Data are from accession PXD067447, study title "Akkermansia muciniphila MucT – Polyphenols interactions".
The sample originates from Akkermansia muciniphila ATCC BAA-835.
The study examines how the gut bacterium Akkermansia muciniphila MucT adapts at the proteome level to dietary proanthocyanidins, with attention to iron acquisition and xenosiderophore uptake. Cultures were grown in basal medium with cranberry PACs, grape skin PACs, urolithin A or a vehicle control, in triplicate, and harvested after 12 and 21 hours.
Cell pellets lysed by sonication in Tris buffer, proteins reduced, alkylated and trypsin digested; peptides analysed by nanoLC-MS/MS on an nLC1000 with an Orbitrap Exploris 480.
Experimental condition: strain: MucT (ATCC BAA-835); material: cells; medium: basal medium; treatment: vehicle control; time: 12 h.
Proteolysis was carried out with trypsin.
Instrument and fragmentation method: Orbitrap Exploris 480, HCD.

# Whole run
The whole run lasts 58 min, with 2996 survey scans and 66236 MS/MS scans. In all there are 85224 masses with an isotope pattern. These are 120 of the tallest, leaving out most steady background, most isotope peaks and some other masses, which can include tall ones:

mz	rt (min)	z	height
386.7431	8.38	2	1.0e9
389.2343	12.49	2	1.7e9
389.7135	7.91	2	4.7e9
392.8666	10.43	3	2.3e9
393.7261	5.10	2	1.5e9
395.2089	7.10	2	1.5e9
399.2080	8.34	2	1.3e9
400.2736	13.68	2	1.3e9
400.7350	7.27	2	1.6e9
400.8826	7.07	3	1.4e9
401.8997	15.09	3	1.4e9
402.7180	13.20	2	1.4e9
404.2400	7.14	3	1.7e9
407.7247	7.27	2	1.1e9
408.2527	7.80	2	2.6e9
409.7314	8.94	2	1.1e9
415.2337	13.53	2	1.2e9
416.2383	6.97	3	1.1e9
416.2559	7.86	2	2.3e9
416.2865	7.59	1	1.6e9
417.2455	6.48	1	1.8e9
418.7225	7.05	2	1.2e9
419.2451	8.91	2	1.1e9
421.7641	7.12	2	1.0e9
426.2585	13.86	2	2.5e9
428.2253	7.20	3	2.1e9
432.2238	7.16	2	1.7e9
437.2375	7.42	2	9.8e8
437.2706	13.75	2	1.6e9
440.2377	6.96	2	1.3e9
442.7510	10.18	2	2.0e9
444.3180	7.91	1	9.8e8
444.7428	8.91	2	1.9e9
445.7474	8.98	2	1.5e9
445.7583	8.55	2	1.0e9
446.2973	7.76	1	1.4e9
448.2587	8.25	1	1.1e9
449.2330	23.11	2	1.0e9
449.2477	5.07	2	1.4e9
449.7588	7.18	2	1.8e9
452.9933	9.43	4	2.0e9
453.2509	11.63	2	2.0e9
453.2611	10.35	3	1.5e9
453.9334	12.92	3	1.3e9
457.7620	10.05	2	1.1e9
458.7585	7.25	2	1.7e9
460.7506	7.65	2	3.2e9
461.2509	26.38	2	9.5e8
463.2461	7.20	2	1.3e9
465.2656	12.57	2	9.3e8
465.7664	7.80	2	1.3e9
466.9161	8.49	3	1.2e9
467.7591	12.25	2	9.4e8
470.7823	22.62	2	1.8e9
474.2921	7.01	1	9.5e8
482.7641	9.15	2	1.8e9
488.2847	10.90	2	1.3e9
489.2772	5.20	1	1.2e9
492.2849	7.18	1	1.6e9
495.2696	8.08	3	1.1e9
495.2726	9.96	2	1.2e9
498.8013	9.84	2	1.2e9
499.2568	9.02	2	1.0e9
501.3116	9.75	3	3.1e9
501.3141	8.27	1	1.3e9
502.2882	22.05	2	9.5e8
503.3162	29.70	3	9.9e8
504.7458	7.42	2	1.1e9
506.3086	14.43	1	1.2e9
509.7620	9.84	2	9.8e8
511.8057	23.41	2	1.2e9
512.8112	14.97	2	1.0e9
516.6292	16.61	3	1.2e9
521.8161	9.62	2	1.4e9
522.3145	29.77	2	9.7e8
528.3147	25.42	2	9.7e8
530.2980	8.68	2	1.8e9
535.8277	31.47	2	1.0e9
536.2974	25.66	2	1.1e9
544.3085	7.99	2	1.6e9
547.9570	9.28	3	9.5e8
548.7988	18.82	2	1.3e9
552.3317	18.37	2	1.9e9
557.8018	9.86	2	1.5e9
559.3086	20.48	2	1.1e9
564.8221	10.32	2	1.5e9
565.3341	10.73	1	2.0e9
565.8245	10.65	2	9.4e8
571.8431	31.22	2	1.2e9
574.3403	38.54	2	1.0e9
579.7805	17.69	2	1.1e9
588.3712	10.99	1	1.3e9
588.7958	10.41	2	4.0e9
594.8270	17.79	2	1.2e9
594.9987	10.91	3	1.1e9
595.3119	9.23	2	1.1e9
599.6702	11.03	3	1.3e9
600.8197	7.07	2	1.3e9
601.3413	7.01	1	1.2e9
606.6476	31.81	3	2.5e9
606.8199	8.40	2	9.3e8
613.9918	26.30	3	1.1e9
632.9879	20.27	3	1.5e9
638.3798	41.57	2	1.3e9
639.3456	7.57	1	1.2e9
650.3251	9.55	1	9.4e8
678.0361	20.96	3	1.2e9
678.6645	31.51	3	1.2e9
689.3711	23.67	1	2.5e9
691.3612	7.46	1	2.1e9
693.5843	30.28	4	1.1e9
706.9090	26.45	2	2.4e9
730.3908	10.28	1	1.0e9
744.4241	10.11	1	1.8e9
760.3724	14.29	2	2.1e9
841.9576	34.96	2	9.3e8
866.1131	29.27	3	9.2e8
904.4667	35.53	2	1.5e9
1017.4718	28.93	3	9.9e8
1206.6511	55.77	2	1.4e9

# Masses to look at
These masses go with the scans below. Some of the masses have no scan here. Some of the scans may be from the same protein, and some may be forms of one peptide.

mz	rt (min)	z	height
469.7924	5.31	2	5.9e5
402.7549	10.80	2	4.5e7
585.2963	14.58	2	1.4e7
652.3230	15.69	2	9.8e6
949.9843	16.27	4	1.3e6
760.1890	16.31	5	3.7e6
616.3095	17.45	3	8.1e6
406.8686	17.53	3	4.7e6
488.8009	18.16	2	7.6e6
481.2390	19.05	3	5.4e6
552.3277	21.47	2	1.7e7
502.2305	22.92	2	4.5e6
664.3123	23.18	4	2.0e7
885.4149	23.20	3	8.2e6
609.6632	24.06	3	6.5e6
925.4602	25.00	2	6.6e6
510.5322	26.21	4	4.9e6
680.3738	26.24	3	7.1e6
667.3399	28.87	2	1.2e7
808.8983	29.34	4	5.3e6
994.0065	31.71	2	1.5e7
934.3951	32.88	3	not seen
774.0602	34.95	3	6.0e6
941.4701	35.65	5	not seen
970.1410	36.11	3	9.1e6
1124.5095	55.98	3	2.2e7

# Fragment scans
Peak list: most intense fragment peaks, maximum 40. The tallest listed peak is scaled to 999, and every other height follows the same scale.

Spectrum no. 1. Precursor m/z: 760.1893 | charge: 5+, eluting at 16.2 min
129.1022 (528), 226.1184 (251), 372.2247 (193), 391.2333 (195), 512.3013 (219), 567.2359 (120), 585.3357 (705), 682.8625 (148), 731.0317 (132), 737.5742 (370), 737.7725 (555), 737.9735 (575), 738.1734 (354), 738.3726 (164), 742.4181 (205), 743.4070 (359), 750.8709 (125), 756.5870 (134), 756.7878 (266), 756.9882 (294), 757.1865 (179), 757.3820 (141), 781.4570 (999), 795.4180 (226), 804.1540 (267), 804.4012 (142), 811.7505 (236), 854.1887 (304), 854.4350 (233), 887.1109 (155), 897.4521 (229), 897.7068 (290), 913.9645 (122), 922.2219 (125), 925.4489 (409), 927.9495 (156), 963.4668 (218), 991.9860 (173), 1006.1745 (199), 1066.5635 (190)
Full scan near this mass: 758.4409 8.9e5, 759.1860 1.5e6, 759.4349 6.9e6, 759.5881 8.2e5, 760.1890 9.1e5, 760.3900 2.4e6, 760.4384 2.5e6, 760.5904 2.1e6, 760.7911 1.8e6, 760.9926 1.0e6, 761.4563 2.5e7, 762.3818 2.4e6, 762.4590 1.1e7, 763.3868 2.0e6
Labelled peaks:
y6 585.3357
y8 781.4570
y8(2+) 391.2333
y10(2+) 512.3013
y13(2+) 682.8625
y15(2+) 795.4180
y34(5+) 737.5742
b8 854.4350
b17(2+) 927.9495
b24(3+) 887.1109
b25(3+) 925.4489
b26(3+) 963.4668
y1-H2O 129.1022
y14-NH3(2+) 738.3726
precursor-H2O(5+) 756.5870
precursor-NH3(5+) 756.7878
internal PQ 226.1184
y34(5+) 13C 737.7725
y34(5+) 13C2 737.9735
y34(5+) 13C3 738.1734
precursor-NH3(5+) 13C 756.9882
precursor-NH3(5+) 13C2 757.1865
precursor-NH3(5+) 13C3 757.3820
Sequence: LPSSPEKDRLPETSGMEKPQPQPEDNKPVPAAAQK
Reliability: fairly confident, 90%
From: von Willebrand factor type A (Amuc_1777, B2UMN9)

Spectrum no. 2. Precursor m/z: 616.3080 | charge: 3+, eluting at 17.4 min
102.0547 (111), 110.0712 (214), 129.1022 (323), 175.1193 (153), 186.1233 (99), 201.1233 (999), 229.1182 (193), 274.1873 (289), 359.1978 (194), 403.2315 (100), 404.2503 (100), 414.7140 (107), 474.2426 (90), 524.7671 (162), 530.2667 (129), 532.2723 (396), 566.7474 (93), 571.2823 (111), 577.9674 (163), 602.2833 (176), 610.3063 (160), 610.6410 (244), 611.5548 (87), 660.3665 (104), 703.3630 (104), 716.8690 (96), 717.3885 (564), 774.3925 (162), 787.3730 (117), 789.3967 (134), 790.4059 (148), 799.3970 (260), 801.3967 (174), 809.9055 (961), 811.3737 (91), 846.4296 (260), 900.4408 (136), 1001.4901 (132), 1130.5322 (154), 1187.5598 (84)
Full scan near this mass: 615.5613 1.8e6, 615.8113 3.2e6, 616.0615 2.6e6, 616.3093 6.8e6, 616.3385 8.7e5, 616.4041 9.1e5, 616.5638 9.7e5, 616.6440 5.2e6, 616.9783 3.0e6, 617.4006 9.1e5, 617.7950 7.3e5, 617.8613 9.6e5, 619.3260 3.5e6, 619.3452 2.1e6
Labelled peaks:
y1 175.1193
y2 274.1873
y3 403.2315
y4 532.2723
y5 660.3665
y6 717.3885
y6(2+) 359.1978
y7 846.4296
y8(2+) 474.2426
y9(2+) 524.7671
y12(2+) 716.8690
y13(2+) 774.3925
y14(2+) 809.9055
y15(3+) 577.9674
b2 229.1182
b5 571.2823
b7 799.3970
b8 900.4408
b9 1001.4901
b10 1130.5322
b11 1187.5598
b14(2+) 787.3730
y7-H2O(2+) 414.7140
y14-NH3(2+) 801.3967
a2 201.1233
precursor-H2O(3+) 610.3063
internal GK 186.1233
imm E 102.0547
precursor-H2O(3+) 13C 610.6410
Sequence: DIADRLDTTEGKEEVR
Reliability: confident, 99%
From: von Willebrand factor type A (Amuc_1777, B2UMN9)

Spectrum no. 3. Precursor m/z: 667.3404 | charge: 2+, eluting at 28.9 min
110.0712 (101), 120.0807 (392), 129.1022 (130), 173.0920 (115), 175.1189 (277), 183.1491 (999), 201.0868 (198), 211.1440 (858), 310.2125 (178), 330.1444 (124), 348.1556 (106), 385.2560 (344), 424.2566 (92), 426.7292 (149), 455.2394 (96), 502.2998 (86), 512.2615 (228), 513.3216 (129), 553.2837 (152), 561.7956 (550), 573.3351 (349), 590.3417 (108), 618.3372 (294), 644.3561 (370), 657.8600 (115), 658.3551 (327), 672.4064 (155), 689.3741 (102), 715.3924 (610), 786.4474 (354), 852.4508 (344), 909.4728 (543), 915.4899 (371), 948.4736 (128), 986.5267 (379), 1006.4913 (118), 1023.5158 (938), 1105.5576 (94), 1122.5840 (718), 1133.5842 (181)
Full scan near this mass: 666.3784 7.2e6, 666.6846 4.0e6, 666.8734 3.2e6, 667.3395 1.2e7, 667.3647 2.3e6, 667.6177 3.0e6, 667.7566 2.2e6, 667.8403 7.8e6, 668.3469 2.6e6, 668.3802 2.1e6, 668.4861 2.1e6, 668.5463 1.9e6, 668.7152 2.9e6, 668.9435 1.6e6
Labelled peaks:
y1 175.1189
y4 502.2998
y5 573.3351
y6 672.4064
y7 786.4474
y8 915.4899
y9 986.5267
b2 201.0868
b3 348.1556
b3-H2O 330.1444
a2 173.0920
imm F 120.0807
Sequence: EAFAENVAEVVR
Reliability: confident, 99%
From: chitinase (Amuc_2164, B2UPU3)

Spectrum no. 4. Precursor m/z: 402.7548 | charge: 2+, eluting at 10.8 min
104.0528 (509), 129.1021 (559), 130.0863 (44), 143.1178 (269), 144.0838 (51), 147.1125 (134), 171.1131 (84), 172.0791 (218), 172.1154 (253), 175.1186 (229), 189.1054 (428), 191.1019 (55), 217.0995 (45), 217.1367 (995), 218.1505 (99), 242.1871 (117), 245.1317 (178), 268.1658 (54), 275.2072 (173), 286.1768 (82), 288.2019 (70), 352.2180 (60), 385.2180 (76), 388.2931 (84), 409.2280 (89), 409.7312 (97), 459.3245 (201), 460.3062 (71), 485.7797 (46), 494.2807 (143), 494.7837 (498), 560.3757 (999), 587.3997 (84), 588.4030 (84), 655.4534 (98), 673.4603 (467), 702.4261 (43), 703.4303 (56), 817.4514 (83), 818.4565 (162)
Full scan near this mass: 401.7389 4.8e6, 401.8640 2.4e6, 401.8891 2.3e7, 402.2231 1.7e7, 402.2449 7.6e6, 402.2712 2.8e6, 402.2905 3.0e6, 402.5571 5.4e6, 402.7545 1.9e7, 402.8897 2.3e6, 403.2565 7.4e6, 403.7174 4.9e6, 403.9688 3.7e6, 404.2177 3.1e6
Labelled peaks:
y1 147.1125
y2 275.2072
y3 388.2931
y4 459.3245
y5 560.3757
y6 673.4603
b2 245.1317
y1-H2O 129.1021
y1-NH3 130.0863
y6-H2O 655.4534
a2 217.1367
internal LK 242.1871
internal LTA-H2O 268.1658
internal LTA 286.1768
imm M 104.0528
Sequence: MLTALKK
Reliability: confident, 99%
From: Protein tyrosine phosphatase (Amuc_0736, B2UQ37)

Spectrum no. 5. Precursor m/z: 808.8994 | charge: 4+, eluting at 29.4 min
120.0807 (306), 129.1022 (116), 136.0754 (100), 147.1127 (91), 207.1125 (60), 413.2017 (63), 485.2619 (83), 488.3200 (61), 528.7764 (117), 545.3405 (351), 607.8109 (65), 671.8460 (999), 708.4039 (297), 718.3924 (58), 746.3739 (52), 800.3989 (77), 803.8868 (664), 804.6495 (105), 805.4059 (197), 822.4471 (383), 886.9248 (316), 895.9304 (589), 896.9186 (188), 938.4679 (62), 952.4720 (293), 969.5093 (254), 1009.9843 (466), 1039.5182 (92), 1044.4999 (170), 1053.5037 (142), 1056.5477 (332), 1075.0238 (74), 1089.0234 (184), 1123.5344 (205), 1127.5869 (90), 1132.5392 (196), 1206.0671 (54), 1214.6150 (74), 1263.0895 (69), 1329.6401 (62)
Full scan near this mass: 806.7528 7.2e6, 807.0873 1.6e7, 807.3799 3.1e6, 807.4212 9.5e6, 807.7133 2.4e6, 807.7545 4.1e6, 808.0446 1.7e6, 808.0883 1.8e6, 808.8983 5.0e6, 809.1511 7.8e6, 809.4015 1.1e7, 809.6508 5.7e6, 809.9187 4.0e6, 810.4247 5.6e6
Labelled peaks:
y1 147.1127
y5 488.3200
y6 545.3405
y7 708.4039
y8 822.4471
y9 969.5093
y9(2+) 485.2619
y10 1056.5477
y10(2+) 528.7764
y11 1127.5869
y12 1214.6150
y12(2+) 607.8109
y13 1329.6401
b6 718.3924
b14(2+) 746.3739
b15(2+) 803.8868
b17(2+) 895.9304
b18(2+) 952.4720
b19(2+) 1009.9843
b20(2+) 1053.5037
b21(2+) 1089.0234
b22(2+) 1132.5392
b23(2+) 1206.0671
b24(2+) 1263.0895
y1-H2O 129.1022
y10-NH3 1039.5182
b17-H2O(2+) 886.9248
b20-H2O(2+) 1044.4999
b22-H2O(2+) 1123.5344
a2 207.1125
precursor-NH3(4+) 804.6495
internal DPSL 413.2017
imm F 120.0807
imm Y 136.0754
Sequence: AYRDIVSACAGVREDPSLDSASFNYGGGKVK
Reliability: confident, 99%
From: chitinase (Amuc_2164, B2UPU3)

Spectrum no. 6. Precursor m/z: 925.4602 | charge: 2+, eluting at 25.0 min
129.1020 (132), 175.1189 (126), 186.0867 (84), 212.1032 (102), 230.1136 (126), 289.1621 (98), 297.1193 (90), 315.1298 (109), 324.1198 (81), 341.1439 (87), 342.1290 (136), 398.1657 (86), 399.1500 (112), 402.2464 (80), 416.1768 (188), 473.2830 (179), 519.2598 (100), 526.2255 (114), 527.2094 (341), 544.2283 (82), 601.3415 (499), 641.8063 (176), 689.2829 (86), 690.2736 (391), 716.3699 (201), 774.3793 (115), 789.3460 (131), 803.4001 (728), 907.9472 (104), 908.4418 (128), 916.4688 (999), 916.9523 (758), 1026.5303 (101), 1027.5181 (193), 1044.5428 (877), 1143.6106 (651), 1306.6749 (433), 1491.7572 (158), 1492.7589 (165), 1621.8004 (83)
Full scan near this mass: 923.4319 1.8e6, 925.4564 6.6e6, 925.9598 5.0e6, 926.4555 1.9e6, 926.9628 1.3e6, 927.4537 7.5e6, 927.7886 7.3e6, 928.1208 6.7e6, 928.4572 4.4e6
Labelled peaks:
y1 175.1189
y2 289.1621
y3 402.2464
y4 473.2830
y6 601.3415
y7 716.3699
y8 803.4001
y10 1044.5428
y11 1143.6106
y12 1306.6749
y14 1491.7572
b2 230.1136
b4 416.1768
y10-H2O 1026.5303
y10-NH3 1027.5181
b2-H2O 212.1032
b3-H2O 341.1439
b3-NH3 342.1290
b4-H2O 398.1657
b4-NH3 399.1500
b5-H2O 526.2255
b5-NH3 527.2094
b6-H2O 689.2829
b6-NH3 690.2736
b7-NH3 789.3460
internal GQ 186.0867
internal EGQ-H2O 297.1193
internal EGQ 315.1298
internal QYVQ 519.2598
y14 13C 1492.7589
Sequence: QTEGQYVQLSDGAALNR
Reliability: confident, 99%
From: von Willebrand factor type A (Amuc_1777, B2UMN9)

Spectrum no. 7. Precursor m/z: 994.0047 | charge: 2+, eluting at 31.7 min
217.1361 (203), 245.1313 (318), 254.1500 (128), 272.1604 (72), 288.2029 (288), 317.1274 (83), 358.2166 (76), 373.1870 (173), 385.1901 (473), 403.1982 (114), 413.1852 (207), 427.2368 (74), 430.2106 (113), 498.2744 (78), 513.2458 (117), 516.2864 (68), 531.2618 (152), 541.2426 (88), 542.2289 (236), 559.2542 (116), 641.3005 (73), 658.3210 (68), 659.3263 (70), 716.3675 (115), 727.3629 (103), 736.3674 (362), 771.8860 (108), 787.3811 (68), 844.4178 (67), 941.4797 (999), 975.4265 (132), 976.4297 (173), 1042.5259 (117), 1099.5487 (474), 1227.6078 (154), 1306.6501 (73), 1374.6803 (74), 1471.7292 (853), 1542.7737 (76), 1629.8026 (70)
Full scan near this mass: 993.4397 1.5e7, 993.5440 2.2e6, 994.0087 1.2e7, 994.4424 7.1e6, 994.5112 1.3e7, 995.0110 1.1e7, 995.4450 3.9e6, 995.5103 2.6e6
Labelled peaks:
y2 288.2029
y7 716.3675
y10 941.4797
y11 1042.5259
y12 1099.5487
y13 1227.6078
y14 1374.6803
y15 1471.7292
y15(2+) 736.3674
y16 1542.7737
y16(2+) 771.8860
y17 1629.8026
b2 245.1313
b3 358.2166
b5 516.2864
y15-H2O(2+) 727.3629
b4-H2O 427.2368
b5-H2O 498.2744
a2 217.1361
internal LSA-H2O 254.1500
internal LSA 272.1604
internal PFQ 373.1870
internal MLSA 403.1982
internal PFQG 430.2106
Sequence: IMLSAPFQGTPGAGQGADIR
Reliability: confident, 99%
From: chitinase (Amuc_2164, B2UPU3)

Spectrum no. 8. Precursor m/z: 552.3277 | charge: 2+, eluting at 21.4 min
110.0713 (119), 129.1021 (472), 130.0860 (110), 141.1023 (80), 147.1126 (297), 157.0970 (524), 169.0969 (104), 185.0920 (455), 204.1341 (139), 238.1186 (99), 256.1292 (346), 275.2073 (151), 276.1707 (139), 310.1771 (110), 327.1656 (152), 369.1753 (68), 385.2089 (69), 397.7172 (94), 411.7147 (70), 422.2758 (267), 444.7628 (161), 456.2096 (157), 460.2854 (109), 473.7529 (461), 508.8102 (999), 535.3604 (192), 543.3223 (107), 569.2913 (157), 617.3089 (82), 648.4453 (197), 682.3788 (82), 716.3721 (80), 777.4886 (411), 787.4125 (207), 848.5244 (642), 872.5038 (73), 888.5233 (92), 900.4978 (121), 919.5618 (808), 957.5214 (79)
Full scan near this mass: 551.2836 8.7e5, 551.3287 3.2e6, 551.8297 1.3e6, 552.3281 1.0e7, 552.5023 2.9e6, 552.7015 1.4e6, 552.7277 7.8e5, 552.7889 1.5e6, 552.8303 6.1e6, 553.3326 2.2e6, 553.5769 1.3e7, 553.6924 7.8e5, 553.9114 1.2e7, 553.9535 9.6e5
Labelled peaks:
y1 147.1126
y2 275.2073
y3 422.2758
y4 535.3604
y5 648.4453
y6 777.4886
y7 848.5244
y8 919.5618
y8(2+) 460.2854
y9(2+) 508.8102
b2 185.0920
b3 256.1292
b4 327.1656
b5 456.2096
b6 569.2913
b7 682.3788
y1-H2O 129.1021
y1-NH3 130.0860
b3-H2O 238.1186
a2 157.0970
precursor-H2O(2+) 543.3223
internal PA-CO 141.1023
internal PA 169.0969
internal FK 276.1707
internal PAAE 369.1753
internal AAEI 385.2089
Sequence: SPAAEIIFKK
Reliability: confident, 99%
From: Protein tyrosine phosphatase (Amuc_0736, B2UQ37)
Probable second peptide in the scan: RISMEVALGK/2 at m/z 552.31, with y2 204.1341, b5 617.3089, b6 716.3721, b7 787.4125, b8 900.4978, b9 957.5214

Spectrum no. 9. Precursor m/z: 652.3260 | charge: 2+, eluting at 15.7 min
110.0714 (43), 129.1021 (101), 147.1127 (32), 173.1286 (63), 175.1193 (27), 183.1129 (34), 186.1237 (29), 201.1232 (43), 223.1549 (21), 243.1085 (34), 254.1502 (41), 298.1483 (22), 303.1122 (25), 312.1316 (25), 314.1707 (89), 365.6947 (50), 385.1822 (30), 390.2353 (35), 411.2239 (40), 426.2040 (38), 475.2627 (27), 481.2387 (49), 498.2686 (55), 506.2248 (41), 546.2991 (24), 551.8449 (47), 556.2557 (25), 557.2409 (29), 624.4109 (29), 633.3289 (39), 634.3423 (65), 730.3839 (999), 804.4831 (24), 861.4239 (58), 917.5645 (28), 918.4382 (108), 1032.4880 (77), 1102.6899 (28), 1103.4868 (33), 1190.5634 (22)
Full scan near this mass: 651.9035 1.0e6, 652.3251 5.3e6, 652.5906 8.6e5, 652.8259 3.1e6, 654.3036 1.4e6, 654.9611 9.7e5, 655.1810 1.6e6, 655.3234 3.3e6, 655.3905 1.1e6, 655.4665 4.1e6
Labelled peaks:
y1 175.1193
y5 475.2627
y6 546.2991
y7 633.3289
y8 730.3839
y8(2+) 365.6947
y9 861.4239
y10 918.4382
y11 1032.4880
y13 1190.5634
b2 201.1232
b2-H2O 183.1129
b3-H2O 254.1502
b6-H2O 556.2557
b6-NH3 557.2409
a2 173.1286
internal ANG 243.1085
internal NGM 303.1122
Sequence: LSANGMPSASAAAR
Reliability: confident, 99%
From: chitinase (Amuc_2164, B2UPU3)

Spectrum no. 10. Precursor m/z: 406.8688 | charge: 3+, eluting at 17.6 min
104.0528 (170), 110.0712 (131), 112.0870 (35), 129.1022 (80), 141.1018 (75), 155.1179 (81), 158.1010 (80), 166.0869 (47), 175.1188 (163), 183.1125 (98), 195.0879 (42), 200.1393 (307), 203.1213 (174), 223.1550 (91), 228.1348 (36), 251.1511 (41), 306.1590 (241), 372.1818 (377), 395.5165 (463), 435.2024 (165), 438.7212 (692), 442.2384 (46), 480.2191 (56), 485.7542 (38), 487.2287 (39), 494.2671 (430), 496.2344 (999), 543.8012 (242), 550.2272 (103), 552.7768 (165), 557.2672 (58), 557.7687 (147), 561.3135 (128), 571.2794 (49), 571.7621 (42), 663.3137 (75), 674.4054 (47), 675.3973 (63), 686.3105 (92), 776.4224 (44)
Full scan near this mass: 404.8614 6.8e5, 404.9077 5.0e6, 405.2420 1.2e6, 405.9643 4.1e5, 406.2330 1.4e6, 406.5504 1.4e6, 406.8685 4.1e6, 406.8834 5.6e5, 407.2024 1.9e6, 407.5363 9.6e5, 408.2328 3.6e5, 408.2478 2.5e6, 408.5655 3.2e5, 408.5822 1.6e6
Labelled peaks:
y1 175.1188
y2 306.1590
y3 435.2024
y4 550.2272
y5 663.3137
y7(2+) 438.7212
y8(2+) 496.2344
y9(2+) 552.7768
b2 228.1348
y8-H2O(2+) 487.2287
a2 200.1393
internal LDGR 442.2384
imm M 104.0528
imm R-NH3 112.0870
Sequence: NLDGRIDEMR
Reliability: confident, 99%
From: chitinase (Amuc_2164, B2UPU3)

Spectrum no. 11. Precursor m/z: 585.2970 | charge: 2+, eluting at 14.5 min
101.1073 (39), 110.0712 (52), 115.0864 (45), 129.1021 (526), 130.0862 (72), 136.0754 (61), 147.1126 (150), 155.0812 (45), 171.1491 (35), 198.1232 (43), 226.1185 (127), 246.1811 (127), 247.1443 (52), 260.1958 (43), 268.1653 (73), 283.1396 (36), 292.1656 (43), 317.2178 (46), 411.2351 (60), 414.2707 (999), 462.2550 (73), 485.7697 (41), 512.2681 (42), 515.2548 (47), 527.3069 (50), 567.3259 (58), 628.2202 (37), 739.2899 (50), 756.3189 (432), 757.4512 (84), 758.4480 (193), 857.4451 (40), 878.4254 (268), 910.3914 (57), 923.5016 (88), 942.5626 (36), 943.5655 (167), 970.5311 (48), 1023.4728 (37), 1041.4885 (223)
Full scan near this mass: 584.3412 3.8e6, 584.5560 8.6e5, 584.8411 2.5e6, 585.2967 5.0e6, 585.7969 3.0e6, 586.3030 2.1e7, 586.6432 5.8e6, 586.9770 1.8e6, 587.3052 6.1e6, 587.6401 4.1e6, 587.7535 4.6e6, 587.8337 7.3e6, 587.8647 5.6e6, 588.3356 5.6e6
Labelled peaks:
y1 147.1126
y2 260.1958
y3 317.2178
y4 414.2707
y8 878.4254
y9 1041.4885
b2 292.1656
b6 756.3189
b8 910.3914
b9 1023.4728
y1-H2O 129.1021
y1-NH3 130.0862
y5-NH3 512.2681
b6-NH3 739.2899
a1 101.1073
internal PG 155.0812
internal PGL 268.1653
imm Y 136.0754
Sequence: KYGYEDPGLK
Reliability: confident, 99%
From: Protein tyrosine phosphatase (Amuc_0736, B2UQ37)

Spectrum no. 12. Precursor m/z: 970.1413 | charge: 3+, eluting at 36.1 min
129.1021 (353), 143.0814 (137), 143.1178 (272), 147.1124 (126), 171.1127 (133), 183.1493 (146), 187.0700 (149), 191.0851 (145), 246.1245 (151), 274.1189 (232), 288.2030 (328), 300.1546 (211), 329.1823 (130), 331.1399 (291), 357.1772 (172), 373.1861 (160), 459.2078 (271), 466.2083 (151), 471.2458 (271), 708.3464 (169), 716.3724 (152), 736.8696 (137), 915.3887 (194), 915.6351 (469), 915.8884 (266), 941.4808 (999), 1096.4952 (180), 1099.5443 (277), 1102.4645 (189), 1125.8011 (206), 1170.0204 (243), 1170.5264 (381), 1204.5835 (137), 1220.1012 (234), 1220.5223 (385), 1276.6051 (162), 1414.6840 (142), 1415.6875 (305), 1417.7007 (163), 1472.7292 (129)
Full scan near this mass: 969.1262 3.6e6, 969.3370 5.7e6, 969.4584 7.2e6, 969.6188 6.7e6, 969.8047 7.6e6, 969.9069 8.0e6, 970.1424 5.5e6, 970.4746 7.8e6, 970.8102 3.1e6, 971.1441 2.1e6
Labelled peaks:
y2 288.2030
y7 716.3724
y10 941.4808
y10(2+) 471.2458
y12 1099.5443
b2 274.1189
b3 331.1399
a2 246.1245
internal ADI 300.1546
internal GADI 357.1772
internal PFQ 373.1861
Sequence: SWGYPDSKIMLSAPFQGTPGAGQGADIR picked at isotope +1
Reliability: doubtful, 35%
Close rivals: SWGYPDSKIMLSAPFQ[+0.9840]GTPGAGQGADIR - doubtful, 25%
From: chitinase (Amuc_2164, B2UPU3), if the peptide is right

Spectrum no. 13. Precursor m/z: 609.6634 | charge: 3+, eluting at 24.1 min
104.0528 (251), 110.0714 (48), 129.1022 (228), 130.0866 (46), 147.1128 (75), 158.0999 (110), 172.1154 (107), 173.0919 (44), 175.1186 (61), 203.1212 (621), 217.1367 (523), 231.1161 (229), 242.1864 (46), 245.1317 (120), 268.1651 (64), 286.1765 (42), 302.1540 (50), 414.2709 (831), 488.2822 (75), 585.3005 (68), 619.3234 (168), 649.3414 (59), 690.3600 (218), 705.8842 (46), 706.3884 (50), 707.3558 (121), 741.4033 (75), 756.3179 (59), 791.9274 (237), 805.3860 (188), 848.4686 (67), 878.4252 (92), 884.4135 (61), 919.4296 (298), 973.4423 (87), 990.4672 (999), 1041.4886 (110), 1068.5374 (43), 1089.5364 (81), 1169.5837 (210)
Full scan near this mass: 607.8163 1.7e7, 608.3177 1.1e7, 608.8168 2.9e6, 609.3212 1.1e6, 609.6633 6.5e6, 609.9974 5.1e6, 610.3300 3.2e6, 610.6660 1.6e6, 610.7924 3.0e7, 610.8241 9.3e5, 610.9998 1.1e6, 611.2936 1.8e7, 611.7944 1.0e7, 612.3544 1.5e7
Relative to scan 11, the neutral mass is about 657.39 Da heavier. The peaks in common include that scan's y1, y4, y8 and y9.
Labelled peaks:
y1 147.1128
y4 414.2709
y8 878.4252
y9 1041.4886
y10 1169.5837
y10(2+) 585.3005
y11(2+) 649.3414
y12(2+) 705.8842
y13(2+) 741.4033
y14(2+) 791.9274
y15(2+) 848.4686
b2 245.1317
b12(2+) 707.3558
y1-H2O 129.1022
y1-NH3 130.0866
y2-H2O 242.1864
a2 217.1367
internal TA 173.0919
internal PGL 268.1651
internal LTA 286.1765
imm M 104.0528
y12(2+) 13C 706.3884
Sequence: MLTALKKYGYEDPGLK
Reliability: confident, 99%
From: Protein tyrosine phosphatase (Amuc_0736, B2UQ37)

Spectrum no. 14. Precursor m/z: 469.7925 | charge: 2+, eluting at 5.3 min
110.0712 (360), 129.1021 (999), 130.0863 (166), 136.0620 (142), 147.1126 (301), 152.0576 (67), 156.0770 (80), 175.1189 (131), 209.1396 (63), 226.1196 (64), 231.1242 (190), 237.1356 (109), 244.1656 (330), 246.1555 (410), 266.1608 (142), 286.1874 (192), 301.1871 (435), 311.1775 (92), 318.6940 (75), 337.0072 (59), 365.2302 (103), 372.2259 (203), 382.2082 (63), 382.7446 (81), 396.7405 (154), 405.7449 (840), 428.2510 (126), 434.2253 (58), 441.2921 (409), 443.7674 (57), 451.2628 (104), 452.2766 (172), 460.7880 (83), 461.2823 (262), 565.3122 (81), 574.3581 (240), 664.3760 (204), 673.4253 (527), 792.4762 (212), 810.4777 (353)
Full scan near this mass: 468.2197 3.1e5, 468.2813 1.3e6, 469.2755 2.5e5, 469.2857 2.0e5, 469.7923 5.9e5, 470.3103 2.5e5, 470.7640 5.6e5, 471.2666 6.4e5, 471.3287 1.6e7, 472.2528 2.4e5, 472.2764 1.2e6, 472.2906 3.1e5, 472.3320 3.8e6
Labelled peaks:
y1 147.1126
y5 574.3581
y6 673.4253
y7 810.4777
y7(2+) 405.7449
b2 266.1608
b3 365.2302
b7 792.4762
b7(2+) 396.7405
y1-H2O 129.1021
y1-NH3 130.0863
y4-H2O 428.2510
precursor-H2O(2+) 460.7880
precursor-NH3(2+) 461.2823
internal HV-CO 209.1396
internal HV 237.1356
imm H 110.0712
Sequence: KHVKEAVK
Reliability: confident, 99%
From: von Willebrand factor type A (Amuc_1777, B2UMN9)

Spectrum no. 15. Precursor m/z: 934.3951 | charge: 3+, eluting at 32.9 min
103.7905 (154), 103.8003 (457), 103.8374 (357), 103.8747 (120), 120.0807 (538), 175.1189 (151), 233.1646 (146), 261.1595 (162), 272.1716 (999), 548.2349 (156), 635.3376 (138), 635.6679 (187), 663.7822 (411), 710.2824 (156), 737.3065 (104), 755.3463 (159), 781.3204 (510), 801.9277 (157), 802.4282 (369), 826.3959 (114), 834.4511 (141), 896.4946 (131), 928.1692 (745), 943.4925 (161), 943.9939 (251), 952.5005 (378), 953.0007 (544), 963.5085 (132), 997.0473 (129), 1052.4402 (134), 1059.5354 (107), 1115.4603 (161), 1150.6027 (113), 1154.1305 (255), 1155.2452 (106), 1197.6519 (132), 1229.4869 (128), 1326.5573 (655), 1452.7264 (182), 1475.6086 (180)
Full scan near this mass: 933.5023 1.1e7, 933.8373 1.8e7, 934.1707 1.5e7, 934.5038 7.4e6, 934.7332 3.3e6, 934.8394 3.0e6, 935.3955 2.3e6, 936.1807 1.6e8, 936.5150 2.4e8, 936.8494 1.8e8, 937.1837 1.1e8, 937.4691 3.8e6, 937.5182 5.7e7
Labelled peaks:
y1 175.1189
y6 755.3463
y7 826.3959
y10 1115.4603
y11 1229.4869
y12 1326.5573
y12(2+) 663.7822
y13(2+) 737.3065
b7 710.2824
b8 781.3204
b11 1052.4402
b14 1475.6086
internal PSSFE 548.2349
imm F 120.0807
Sequence: HNGTNADAPSSFEFPNGCEAFNTSMR
Reliability: fairly confident, 90%
From: chitinase (Amuc_2164, B2UPU3)

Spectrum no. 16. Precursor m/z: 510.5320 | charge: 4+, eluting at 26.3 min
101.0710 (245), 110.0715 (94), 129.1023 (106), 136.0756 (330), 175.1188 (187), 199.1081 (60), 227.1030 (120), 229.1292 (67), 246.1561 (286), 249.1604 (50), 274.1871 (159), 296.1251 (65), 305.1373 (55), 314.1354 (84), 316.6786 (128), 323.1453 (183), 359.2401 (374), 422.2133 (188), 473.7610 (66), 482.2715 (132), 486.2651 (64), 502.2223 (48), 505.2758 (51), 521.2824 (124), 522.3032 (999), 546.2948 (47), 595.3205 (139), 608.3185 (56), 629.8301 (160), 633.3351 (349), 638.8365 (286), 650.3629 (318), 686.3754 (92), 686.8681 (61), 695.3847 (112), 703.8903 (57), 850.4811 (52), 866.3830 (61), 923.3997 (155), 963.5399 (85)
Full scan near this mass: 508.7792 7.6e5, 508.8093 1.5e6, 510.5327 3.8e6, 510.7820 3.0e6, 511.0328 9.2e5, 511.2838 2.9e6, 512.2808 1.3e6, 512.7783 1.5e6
Labelled peaks:
y1 175.1188
y2 246.1561
y3 359.2401
y4 522.3032
y5 650.3629
y7 850.4811
b3 323.1453
b4 422.2133
b5 521.2824
b6 608.3185
b9 963.5399
b9(2+) 482.2715
b11(2+) 595.3205
b12(2+) 638.8365
b13(2+) 695.3847
y2-NH3 229.1292
y4-NH3 505.2758
y5-NH3 633.3351
b3-H2O 305.1373
b9-NH3(2+) 473.7610
b12-H2O(2+) 629.8301
b13-H2O(2+) 686.3754
b13-NH3(2+) 686.8681
internal PE-CO 199.1081
internal PE 227.1030
internal PES-H2O 296.1251
internal PES 314.1354
imm Q 101.0710
imm H 110.0715
imm Y 136.0756
Sequence: GQHVVSKLNPESLQYLAR
Reliability: confident, 99%
From: von Willebrand factor type A (Amuc_1777, B2UMN9)

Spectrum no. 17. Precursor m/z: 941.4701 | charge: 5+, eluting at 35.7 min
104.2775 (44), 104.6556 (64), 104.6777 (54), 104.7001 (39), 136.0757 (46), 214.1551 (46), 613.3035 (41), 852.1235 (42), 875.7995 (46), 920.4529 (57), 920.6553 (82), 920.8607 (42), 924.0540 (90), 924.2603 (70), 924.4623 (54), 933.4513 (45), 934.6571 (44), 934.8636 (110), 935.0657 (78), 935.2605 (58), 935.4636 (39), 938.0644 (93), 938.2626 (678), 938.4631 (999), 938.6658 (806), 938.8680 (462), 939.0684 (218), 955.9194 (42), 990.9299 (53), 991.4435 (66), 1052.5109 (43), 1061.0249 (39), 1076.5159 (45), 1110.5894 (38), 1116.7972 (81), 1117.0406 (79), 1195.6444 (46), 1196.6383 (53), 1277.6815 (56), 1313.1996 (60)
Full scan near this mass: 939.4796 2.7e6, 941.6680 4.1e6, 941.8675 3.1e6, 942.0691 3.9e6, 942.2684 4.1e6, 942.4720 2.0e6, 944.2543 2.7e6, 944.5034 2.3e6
Labelled peaks: no assignments
Sequence: no reliable match

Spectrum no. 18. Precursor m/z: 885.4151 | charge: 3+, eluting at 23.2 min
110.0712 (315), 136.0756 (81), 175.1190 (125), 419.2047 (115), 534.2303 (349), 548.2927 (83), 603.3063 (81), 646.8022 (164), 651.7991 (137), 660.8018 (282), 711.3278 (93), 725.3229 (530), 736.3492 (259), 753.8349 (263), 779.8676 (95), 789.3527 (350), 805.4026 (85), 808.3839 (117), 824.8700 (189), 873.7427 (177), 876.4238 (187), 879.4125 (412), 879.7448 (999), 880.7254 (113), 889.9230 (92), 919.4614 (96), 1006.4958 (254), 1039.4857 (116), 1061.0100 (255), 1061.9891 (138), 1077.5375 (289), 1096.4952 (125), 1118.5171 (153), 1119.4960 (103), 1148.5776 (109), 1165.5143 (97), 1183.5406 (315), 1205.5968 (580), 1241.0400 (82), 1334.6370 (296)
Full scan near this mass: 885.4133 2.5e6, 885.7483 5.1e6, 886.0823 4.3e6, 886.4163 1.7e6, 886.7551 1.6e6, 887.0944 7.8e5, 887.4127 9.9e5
Labelled peaks:
y1 175.1190
y4 548.2927
y7 919.4614
y8 1006.4958
y9 1077.5375
y10 1148.5776
y11 1205.5968
y11(2+) 603.3063
y12 1334.6370
y13(2+) 736.3492
y14(2+) 779.8676
y15(2+) 808.3839
y16(2+) 889.9230
y20(2+) 1061.0100
b3 419.2047
b4 534.2303
b8 876.4238
b9 1039.4857
b10 1096.4952
b11 1183.5406
b12(2+) 660.8018
b13(2+) 725.3229
b14(2+) 753.8349
b15(2+) 789.3527
b16(2+) 824.8700
y23-NH3(2+) 1241.0400
b11-H2O 1165.5143
b12-H2O(2+) 651.7991
precursor-H2O(3+) 879.4125
precursor-NH3(3+) 879.7448
imm H 110.0712
imm Y 136.0756
Sequence: RFDDALSAYGSHEGAASNKEEMLR
Reliability: confident, 99%
From: von Willebrand factor type A (Amuc_1777, B2UMN9)

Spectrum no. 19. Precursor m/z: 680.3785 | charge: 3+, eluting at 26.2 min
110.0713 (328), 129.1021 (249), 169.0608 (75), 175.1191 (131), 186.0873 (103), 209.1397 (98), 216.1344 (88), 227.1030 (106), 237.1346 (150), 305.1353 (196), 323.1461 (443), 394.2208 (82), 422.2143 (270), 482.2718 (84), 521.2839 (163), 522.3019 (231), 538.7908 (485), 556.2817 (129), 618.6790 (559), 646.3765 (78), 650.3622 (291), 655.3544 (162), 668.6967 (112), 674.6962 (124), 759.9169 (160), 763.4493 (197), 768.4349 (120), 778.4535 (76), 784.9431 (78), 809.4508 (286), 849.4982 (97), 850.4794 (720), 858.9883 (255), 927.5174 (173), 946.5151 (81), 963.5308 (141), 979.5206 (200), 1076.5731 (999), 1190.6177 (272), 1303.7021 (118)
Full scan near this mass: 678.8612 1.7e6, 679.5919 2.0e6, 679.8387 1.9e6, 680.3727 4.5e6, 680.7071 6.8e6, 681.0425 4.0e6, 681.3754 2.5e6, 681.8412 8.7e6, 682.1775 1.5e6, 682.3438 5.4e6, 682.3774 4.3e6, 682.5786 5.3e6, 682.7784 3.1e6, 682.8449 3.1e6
The same neutral mass as scan 16, in a different charge state and at about the same time. Recurring here: that scan's b4, b5, b9, b9(2+), y1, y4, y5 and y7.
Labelled peaks:
y1 175.1191
y4 522.3019
y5 650.3622
y6 763.4493
y7 850.4794
y8 979.5206
y9 1076.5731
y9(2+) 538.7908
y10 1190.6177
y11 1303.7021
y13(2+) 759.9169
y14(2+) 809.4508
y15(2+) 858.9883
y16(2+) 927.5174
y16(3+) 618.6790
b2 186.0873
b3 323.1461
b4 422.2143
b5 521.2839
b8 849.4982
b9 963.5308
b9(2+) 482.2718
b2-NH3 169.0608
b3-H2O 305.1353
b9-NH3 946.5151
a4 394.2208
precursor-NH3(3+) 674.6962
internal HV-CO 209.1397
internal SK 216.1344
internal PE 227.1030
internal HV 237.1346
imm H 110.0713
Sequence: GQHVVSKLNPESLQYLAR
Reliability: fairly confident, 90%
From: von Willebrand factor type A (Amuc_1777, B2UMN9)

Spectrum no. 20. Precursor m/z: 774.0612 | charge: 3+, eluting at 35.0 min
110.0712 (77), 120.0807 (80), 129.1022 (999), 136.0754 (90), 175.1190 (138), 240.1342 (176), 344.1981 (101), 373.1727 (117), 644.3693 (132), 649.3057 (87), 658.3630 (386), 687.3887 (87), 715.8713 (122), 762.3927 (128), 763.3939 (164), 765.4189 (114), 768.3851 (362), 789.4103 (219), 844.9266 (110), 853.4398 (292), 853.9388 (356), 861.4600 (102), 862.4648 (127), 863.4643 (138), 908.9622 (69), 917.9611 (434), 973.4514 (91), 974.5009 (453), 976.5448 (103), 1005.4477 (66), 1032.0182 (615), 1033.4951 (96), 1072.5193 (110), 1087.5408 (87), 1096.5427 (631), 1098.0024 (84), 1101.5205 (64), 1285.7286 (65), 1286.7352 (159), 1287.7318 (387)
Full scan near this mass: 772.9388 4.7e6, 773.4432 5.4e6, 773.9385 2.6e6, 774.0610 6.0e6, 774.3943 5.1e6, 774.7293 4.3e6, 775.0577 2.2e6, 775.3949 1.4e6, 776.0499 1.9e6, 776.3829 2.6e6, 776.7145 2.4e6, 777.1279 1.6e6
Labelled peaks:
y1 175.1190
y5 687.3887
y5(2+) 344.1981
y11(2+) 658.3630
y12(2+) 715.8713
y13(2+) 789.4103
y14(2+) 853.4398
y15(2+) 917.9611
y16(2+) 974.5009
y17(2+) 1032.0182
y18(2+) 1096.5427
b3 373.1727
b8 1005.4477
y8-NH3 973.4514
y9-NH3 1072.5193
y14-NH3(2+) 844.9266
y15-H2O(2+) 908.9622
y18-H2O(2+) 1087.5408
b2-H2O 240.1342
b9-NH3 1101.5205
precursor-NH3(3+) 768.3851
imm F 120.0807
y14(2+) 13C 853.9388
Sequence: KEDLEQFDLIVGMDRENLR
Reliability: confident, 99%
From: Protein tyrosine phosphatase (Amuc_0736, B2UQ37)
Probable second peptide in the scan: MKPTLLVLAAGMGSR/2 at m/z 772.94, with y7 649.3057, y8 762.3927, y9 861.4600, y13 1285.7286

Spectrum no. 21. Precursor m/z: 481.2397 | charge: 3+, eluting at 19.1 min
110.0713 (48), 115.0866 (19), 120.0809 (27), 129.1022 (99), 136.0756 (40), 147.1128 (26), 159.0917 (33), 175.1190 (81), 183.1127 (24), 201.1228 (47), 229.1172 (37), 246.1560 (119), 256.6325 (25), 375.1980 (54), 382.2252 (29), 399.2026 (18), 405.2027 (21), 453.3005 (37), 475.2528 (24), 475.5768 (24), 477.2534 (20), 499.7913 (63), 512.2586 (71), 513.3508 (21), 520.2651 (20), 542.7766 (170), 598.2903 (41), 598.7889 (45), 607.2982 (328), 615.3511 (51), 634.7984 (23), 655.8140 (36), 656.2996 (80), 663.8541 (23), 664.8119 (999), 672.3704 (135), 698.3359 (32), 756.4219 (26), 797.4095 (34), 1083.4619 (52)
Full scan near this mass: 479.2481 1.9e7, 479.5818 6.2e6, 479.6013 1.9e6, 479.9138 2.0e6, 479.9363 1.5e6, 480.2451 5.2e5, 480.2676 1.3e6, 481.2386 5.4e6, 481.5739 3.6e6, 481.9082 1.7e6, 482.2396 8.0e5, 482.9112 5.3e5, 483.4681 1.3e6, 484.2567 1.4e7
Labelled peaks:
y1 175.1190
y2 246.1560
y3 375.1980
y4 512.2586
y4(2+) 256.6325
y5 698.3359
y6 797.4095
y6(2+) 399.2026
y7(2+) 477.2534
y8(2+) 542.7766
y9(2+) 607.2982
y9(3+) 405.2027
y10(2+) 664.8119
b2 229.1172
y9-H2O(2+) 598.2903
y10-NH3(2+) 656.2996
a2 201.1228
imm H 110.0713
imm W 159.0917
y9-H2O(2+) 13C 598.7889
Sequence: IDEMRVWHEAR
Reliability: confident, 99%
From: chitinase (Amuc_2164, B2UPU3)

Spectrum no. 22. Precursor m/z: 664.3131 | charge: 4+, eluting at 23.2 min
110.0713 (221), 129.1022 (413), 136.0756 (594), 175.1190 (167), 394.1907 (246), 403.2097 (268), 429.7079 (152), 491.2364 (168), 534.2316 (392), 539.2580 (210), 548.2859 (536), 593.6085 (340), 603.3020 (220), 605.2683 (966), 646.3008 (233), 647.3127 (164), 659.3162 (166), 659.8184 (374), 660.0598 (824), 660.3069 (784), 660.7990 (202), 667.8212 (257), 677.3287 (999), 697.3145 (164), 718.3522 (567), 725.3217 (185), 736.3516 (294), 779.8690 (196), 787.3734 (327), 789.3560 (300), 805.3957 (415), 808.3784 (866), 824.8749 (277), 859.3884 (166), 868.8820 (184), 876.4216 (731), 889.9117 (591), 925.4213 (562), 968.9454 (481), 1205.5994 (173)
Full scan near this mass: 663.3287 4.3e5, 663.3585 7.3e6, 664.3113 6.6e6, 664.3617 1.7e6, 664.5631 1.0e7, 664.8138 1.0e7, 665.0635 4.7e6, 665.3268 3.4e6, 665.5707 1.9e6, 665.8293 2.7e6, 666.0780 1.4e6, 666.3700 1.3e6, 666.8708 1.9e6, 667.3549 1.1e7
Same neutral mass as scan 18, in a different charge state and at about the same time. Recurring here: scan 18's y1, y4, y11, y11(2+), y13(2+), y14(2+), y15(2+) and y16(2+).
Labelled peaks:
y1 175.1190
y4 548.2859
y5 677.3287
y11 1205.5994
y11(2+) 603.3020
y12(2+) 667.8212
y13(2+) 736.3516
y13(3+) 491.2364
y14(2+) 779.8690
y15(2+) 808.3784
y15(3+) 539.2580
y16(2+) 889.9117
y16(3+) 593.6085
y18(2+) 968.9454
y18(3+) 646.3008
b4 534.2316
b5 605.2683
b6 718.3522
b8 876.4216
b12(2+) 660.7990
b13(2+) 725.3217
b15(2+) 789.3560
b16(2+) 824.8749
y5-H2O 659.3162
y5-NH3 660.3069
b7-H2O 787.3734
b7-H2O(2+) 394.1907
b8-NH3 859.3884
b8-H2O(2+) 429.7079
precursor-NH3(4+) 660.0598
imm H 110.0713
imm Y 136.0756
Sequence: RFDDALSAYGSHEGAASNKEEMLR
Reliability: confident, 99%
From: von Willebrand factor type A (Amuc_1777, B2UMN9)

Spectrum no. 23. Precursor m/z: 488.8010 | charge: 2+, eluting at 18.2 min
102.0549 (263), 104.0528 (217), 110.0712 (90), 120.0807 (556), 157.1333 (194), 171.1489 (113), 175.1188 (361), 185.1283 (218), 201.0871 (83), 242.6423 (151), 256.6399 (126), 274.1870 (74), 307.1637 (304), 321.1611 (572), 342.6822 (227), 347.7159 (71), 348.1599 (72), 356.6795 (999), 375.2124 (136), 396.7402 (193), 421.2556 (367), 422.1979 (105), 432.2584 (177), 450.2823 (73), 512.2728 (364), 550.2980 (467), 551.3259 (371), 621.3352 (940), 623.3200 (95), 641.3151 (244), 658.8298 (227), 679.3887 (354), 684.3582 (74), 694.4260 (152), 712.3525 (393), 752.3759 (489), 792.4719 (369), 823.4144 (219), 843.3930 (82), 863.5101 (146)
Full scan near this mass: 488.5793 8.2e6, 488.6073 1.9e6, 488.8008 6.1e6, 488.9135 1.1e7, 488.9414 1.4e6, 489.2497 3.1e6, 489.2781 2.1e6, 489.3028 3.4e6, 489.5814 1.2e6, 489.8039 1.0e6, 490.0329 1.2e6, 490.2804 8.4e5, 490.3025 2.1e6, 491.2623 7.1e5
Labelled peaks:
y1 175.1188
y3 450.2823
y4 551.3259
y5 679.3887
y6 792.4719
y6(2+) 396.7402
y7 863.5101
y7(2+) 432.2584
b2 185.1283
a2 157.1333
imm F 120.0807
Sequence: LALQTFKR
Reliability: confident, 99%
From: von Willebrand factor type A (Amuc_1777, B2UMN9)
Probable second peptide in the scan: FARHEAMAEFVR/3 at m/z 488.58, with y2 274.1870, b3 375.2124, y3 421.2556, b4 512.2728, y4 550.2980, y5 621.3352, b5 641.3151, b6 712.3525, y6 752.3759, y7 823.4144, b7 843.3930

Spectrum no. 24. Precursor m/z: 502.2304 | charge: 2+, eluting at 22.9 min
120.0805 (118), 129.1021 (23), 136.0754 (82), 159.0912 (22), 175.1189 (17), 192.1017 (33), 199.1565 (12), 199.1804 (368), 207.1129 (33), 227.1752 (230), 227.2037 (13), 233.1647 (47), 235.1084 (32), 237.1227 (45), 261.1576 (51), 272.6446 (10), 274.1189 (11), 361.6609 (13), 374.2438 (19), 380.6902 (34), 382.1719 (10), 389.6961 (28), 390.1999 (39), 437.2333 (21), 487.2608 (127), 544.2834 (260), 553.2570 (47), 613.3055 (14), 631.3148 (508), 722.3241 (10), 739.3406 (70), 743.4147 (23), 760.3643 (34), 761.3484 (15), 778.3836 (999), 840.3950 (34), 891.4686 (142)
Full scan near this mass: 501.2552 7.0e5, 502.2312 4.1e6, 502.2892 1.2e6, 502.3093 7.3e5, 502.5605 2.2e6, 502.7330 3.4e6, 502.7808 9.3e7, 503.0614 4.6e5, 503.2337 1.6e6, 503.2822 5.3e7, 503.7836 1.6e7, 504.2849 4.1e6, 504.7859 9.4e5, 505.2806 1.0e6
Labelled peaks:
y3 261.1576
y4 390.1999
y5 553.2570
y6 739.3406
y7 840.3950
y1-H2O 129.1021
y6-NH3 722.3241
y6-NH3(2+) 361.6609
a2 237.1227
imm Y 136.0754
imm W 159.0912
Sequence: YTWYEGGK
Reliability: fairly confident, 90%
From: chitinase (Amuc_2164, B2UPU3)
Probable second peptide in the scan: ILFSGPSAGR/2 at m/z 502.78, with y1 175.1189, b2 227.1752, b3 374.2438, y5 487.2608, y6 544.2834, y7 631.3148, y8 778.3836, y9 891.4686

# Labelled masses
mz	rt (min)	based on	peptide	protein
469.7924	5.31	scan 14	KHVKEAVK	von Willebrand factor type A (B2UMN9)
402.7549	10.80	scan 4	MLTALKK	Protein tyrosine phosphatase (B2UQ37)
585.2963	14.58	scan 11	KYGYEDPGLK	Protein tyrosine phosphatase (B2UQ37)
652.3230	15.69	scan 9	LSANGMPSASAAAR	chitinase (B2UPU3)
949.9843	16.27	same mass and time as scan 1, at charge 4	LPSSPEKDRLPETSGMEKPQPQPEDNKPVPAAAQK	von Willebrand factor type A (B2UMN9)
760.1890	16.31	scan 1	LPSSPEKDRLPETSGMEKPQPQPEDNKPVPAAAQK	von Willebrand factor type A (B2UMN9)
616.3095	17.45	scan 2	DIADRLDTTEGKEEVR	von Willebrand factor type A (B2UMN9)
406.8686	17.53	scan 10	NLDGRIDEMR	chitinase (B2UPU3)
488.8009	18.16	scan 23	LALQTFKR	von Willebrand factor type A (B2UMN9)
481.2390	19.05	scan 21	IDEMRVWHEAR	chitinase (B2UPU3)
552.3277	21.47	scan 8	SPAAEIIFKK	Protein tyrosine phosphatase (B2UQ37)
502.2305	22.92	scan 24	YTWYEGGK	chitinase (B2UPU3)
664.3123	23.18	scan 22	RFDDALSAYGSHEGAASNKEEMLR	von Willebrand factor type A (B2UMN9)
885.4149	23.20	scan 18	RFDDALSAYGSHEGAASNKEEMLR	von Willebrand factor type A (B2UMN9)
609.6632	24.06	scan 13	MLTALKKYGYEDPGLK	Protein tyrosine phosphatase (B2UQ37)
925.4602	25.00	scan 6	QTEGQYVQLSDGAALNR	von Willebrand factor type A (B2UMN9)
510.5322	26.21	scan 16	GQHVVSKLNPESLQYLAR	von Willebrand factor type A (B2UMN9)
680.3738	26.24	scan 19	GQHVVSKLNPESLQYLAR	von Willebrand factor type A (B2UMN9)
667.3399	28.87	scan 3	EAFAENVAEVVR	chitinase (B2UPU3)
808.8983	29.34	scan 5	AYRDIVSACAGVREDPSLDSASFNYGGGKVK	chitinase (B2UPU3)
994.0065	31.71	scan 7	IMLSAPFQGTPGAGQGADIR	chitinase (B2UPU3)
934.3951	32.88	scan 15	HNGTNADAPSSFEFPNGCEAFNTSMR	chitinase (B2UPU3)
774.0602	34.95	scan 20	KEDLEQFDLIVGMDRENLR	Protein tyrosine phosphatase (B2UQ37)
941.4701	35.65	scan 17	unassigned	-
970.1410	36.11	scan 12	SWGYPDSKIMLSAPFQGTPGAGQGADIR picked at isotope +1 (only a guess)	chitinase (B2UPU3), if the peptide is right
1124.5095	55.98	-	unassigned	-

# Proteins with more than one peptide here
- Scans 1, 2, 6, 14, 16, 18, 19, 22 and 23: 7 peptides of von Willebrand factor type A (Amuc_1777, B2UMN9). These scans cover residues 177-184, 249-283, 287-302, 490-521 and 680-714 of its 754 residues.
- Scans 3, 5, 7, 9, 10, 15, 21 and 24: 8 peptides of chitinase (Amuc_2164, B2UPU3). These scans cover residues 113-120, 123-162, 698-713, 787-798 and 895-945 of its 1233 residues. Scan 12 may belong here too.
- Scans 4, 8, 11, 13 and 20: 5 peptides of Protein tyrosine phosphatase (Amuc_0736, B2UQ37). These scans cover residues 20-29, 60-75 and 81-99 of its 164 residues.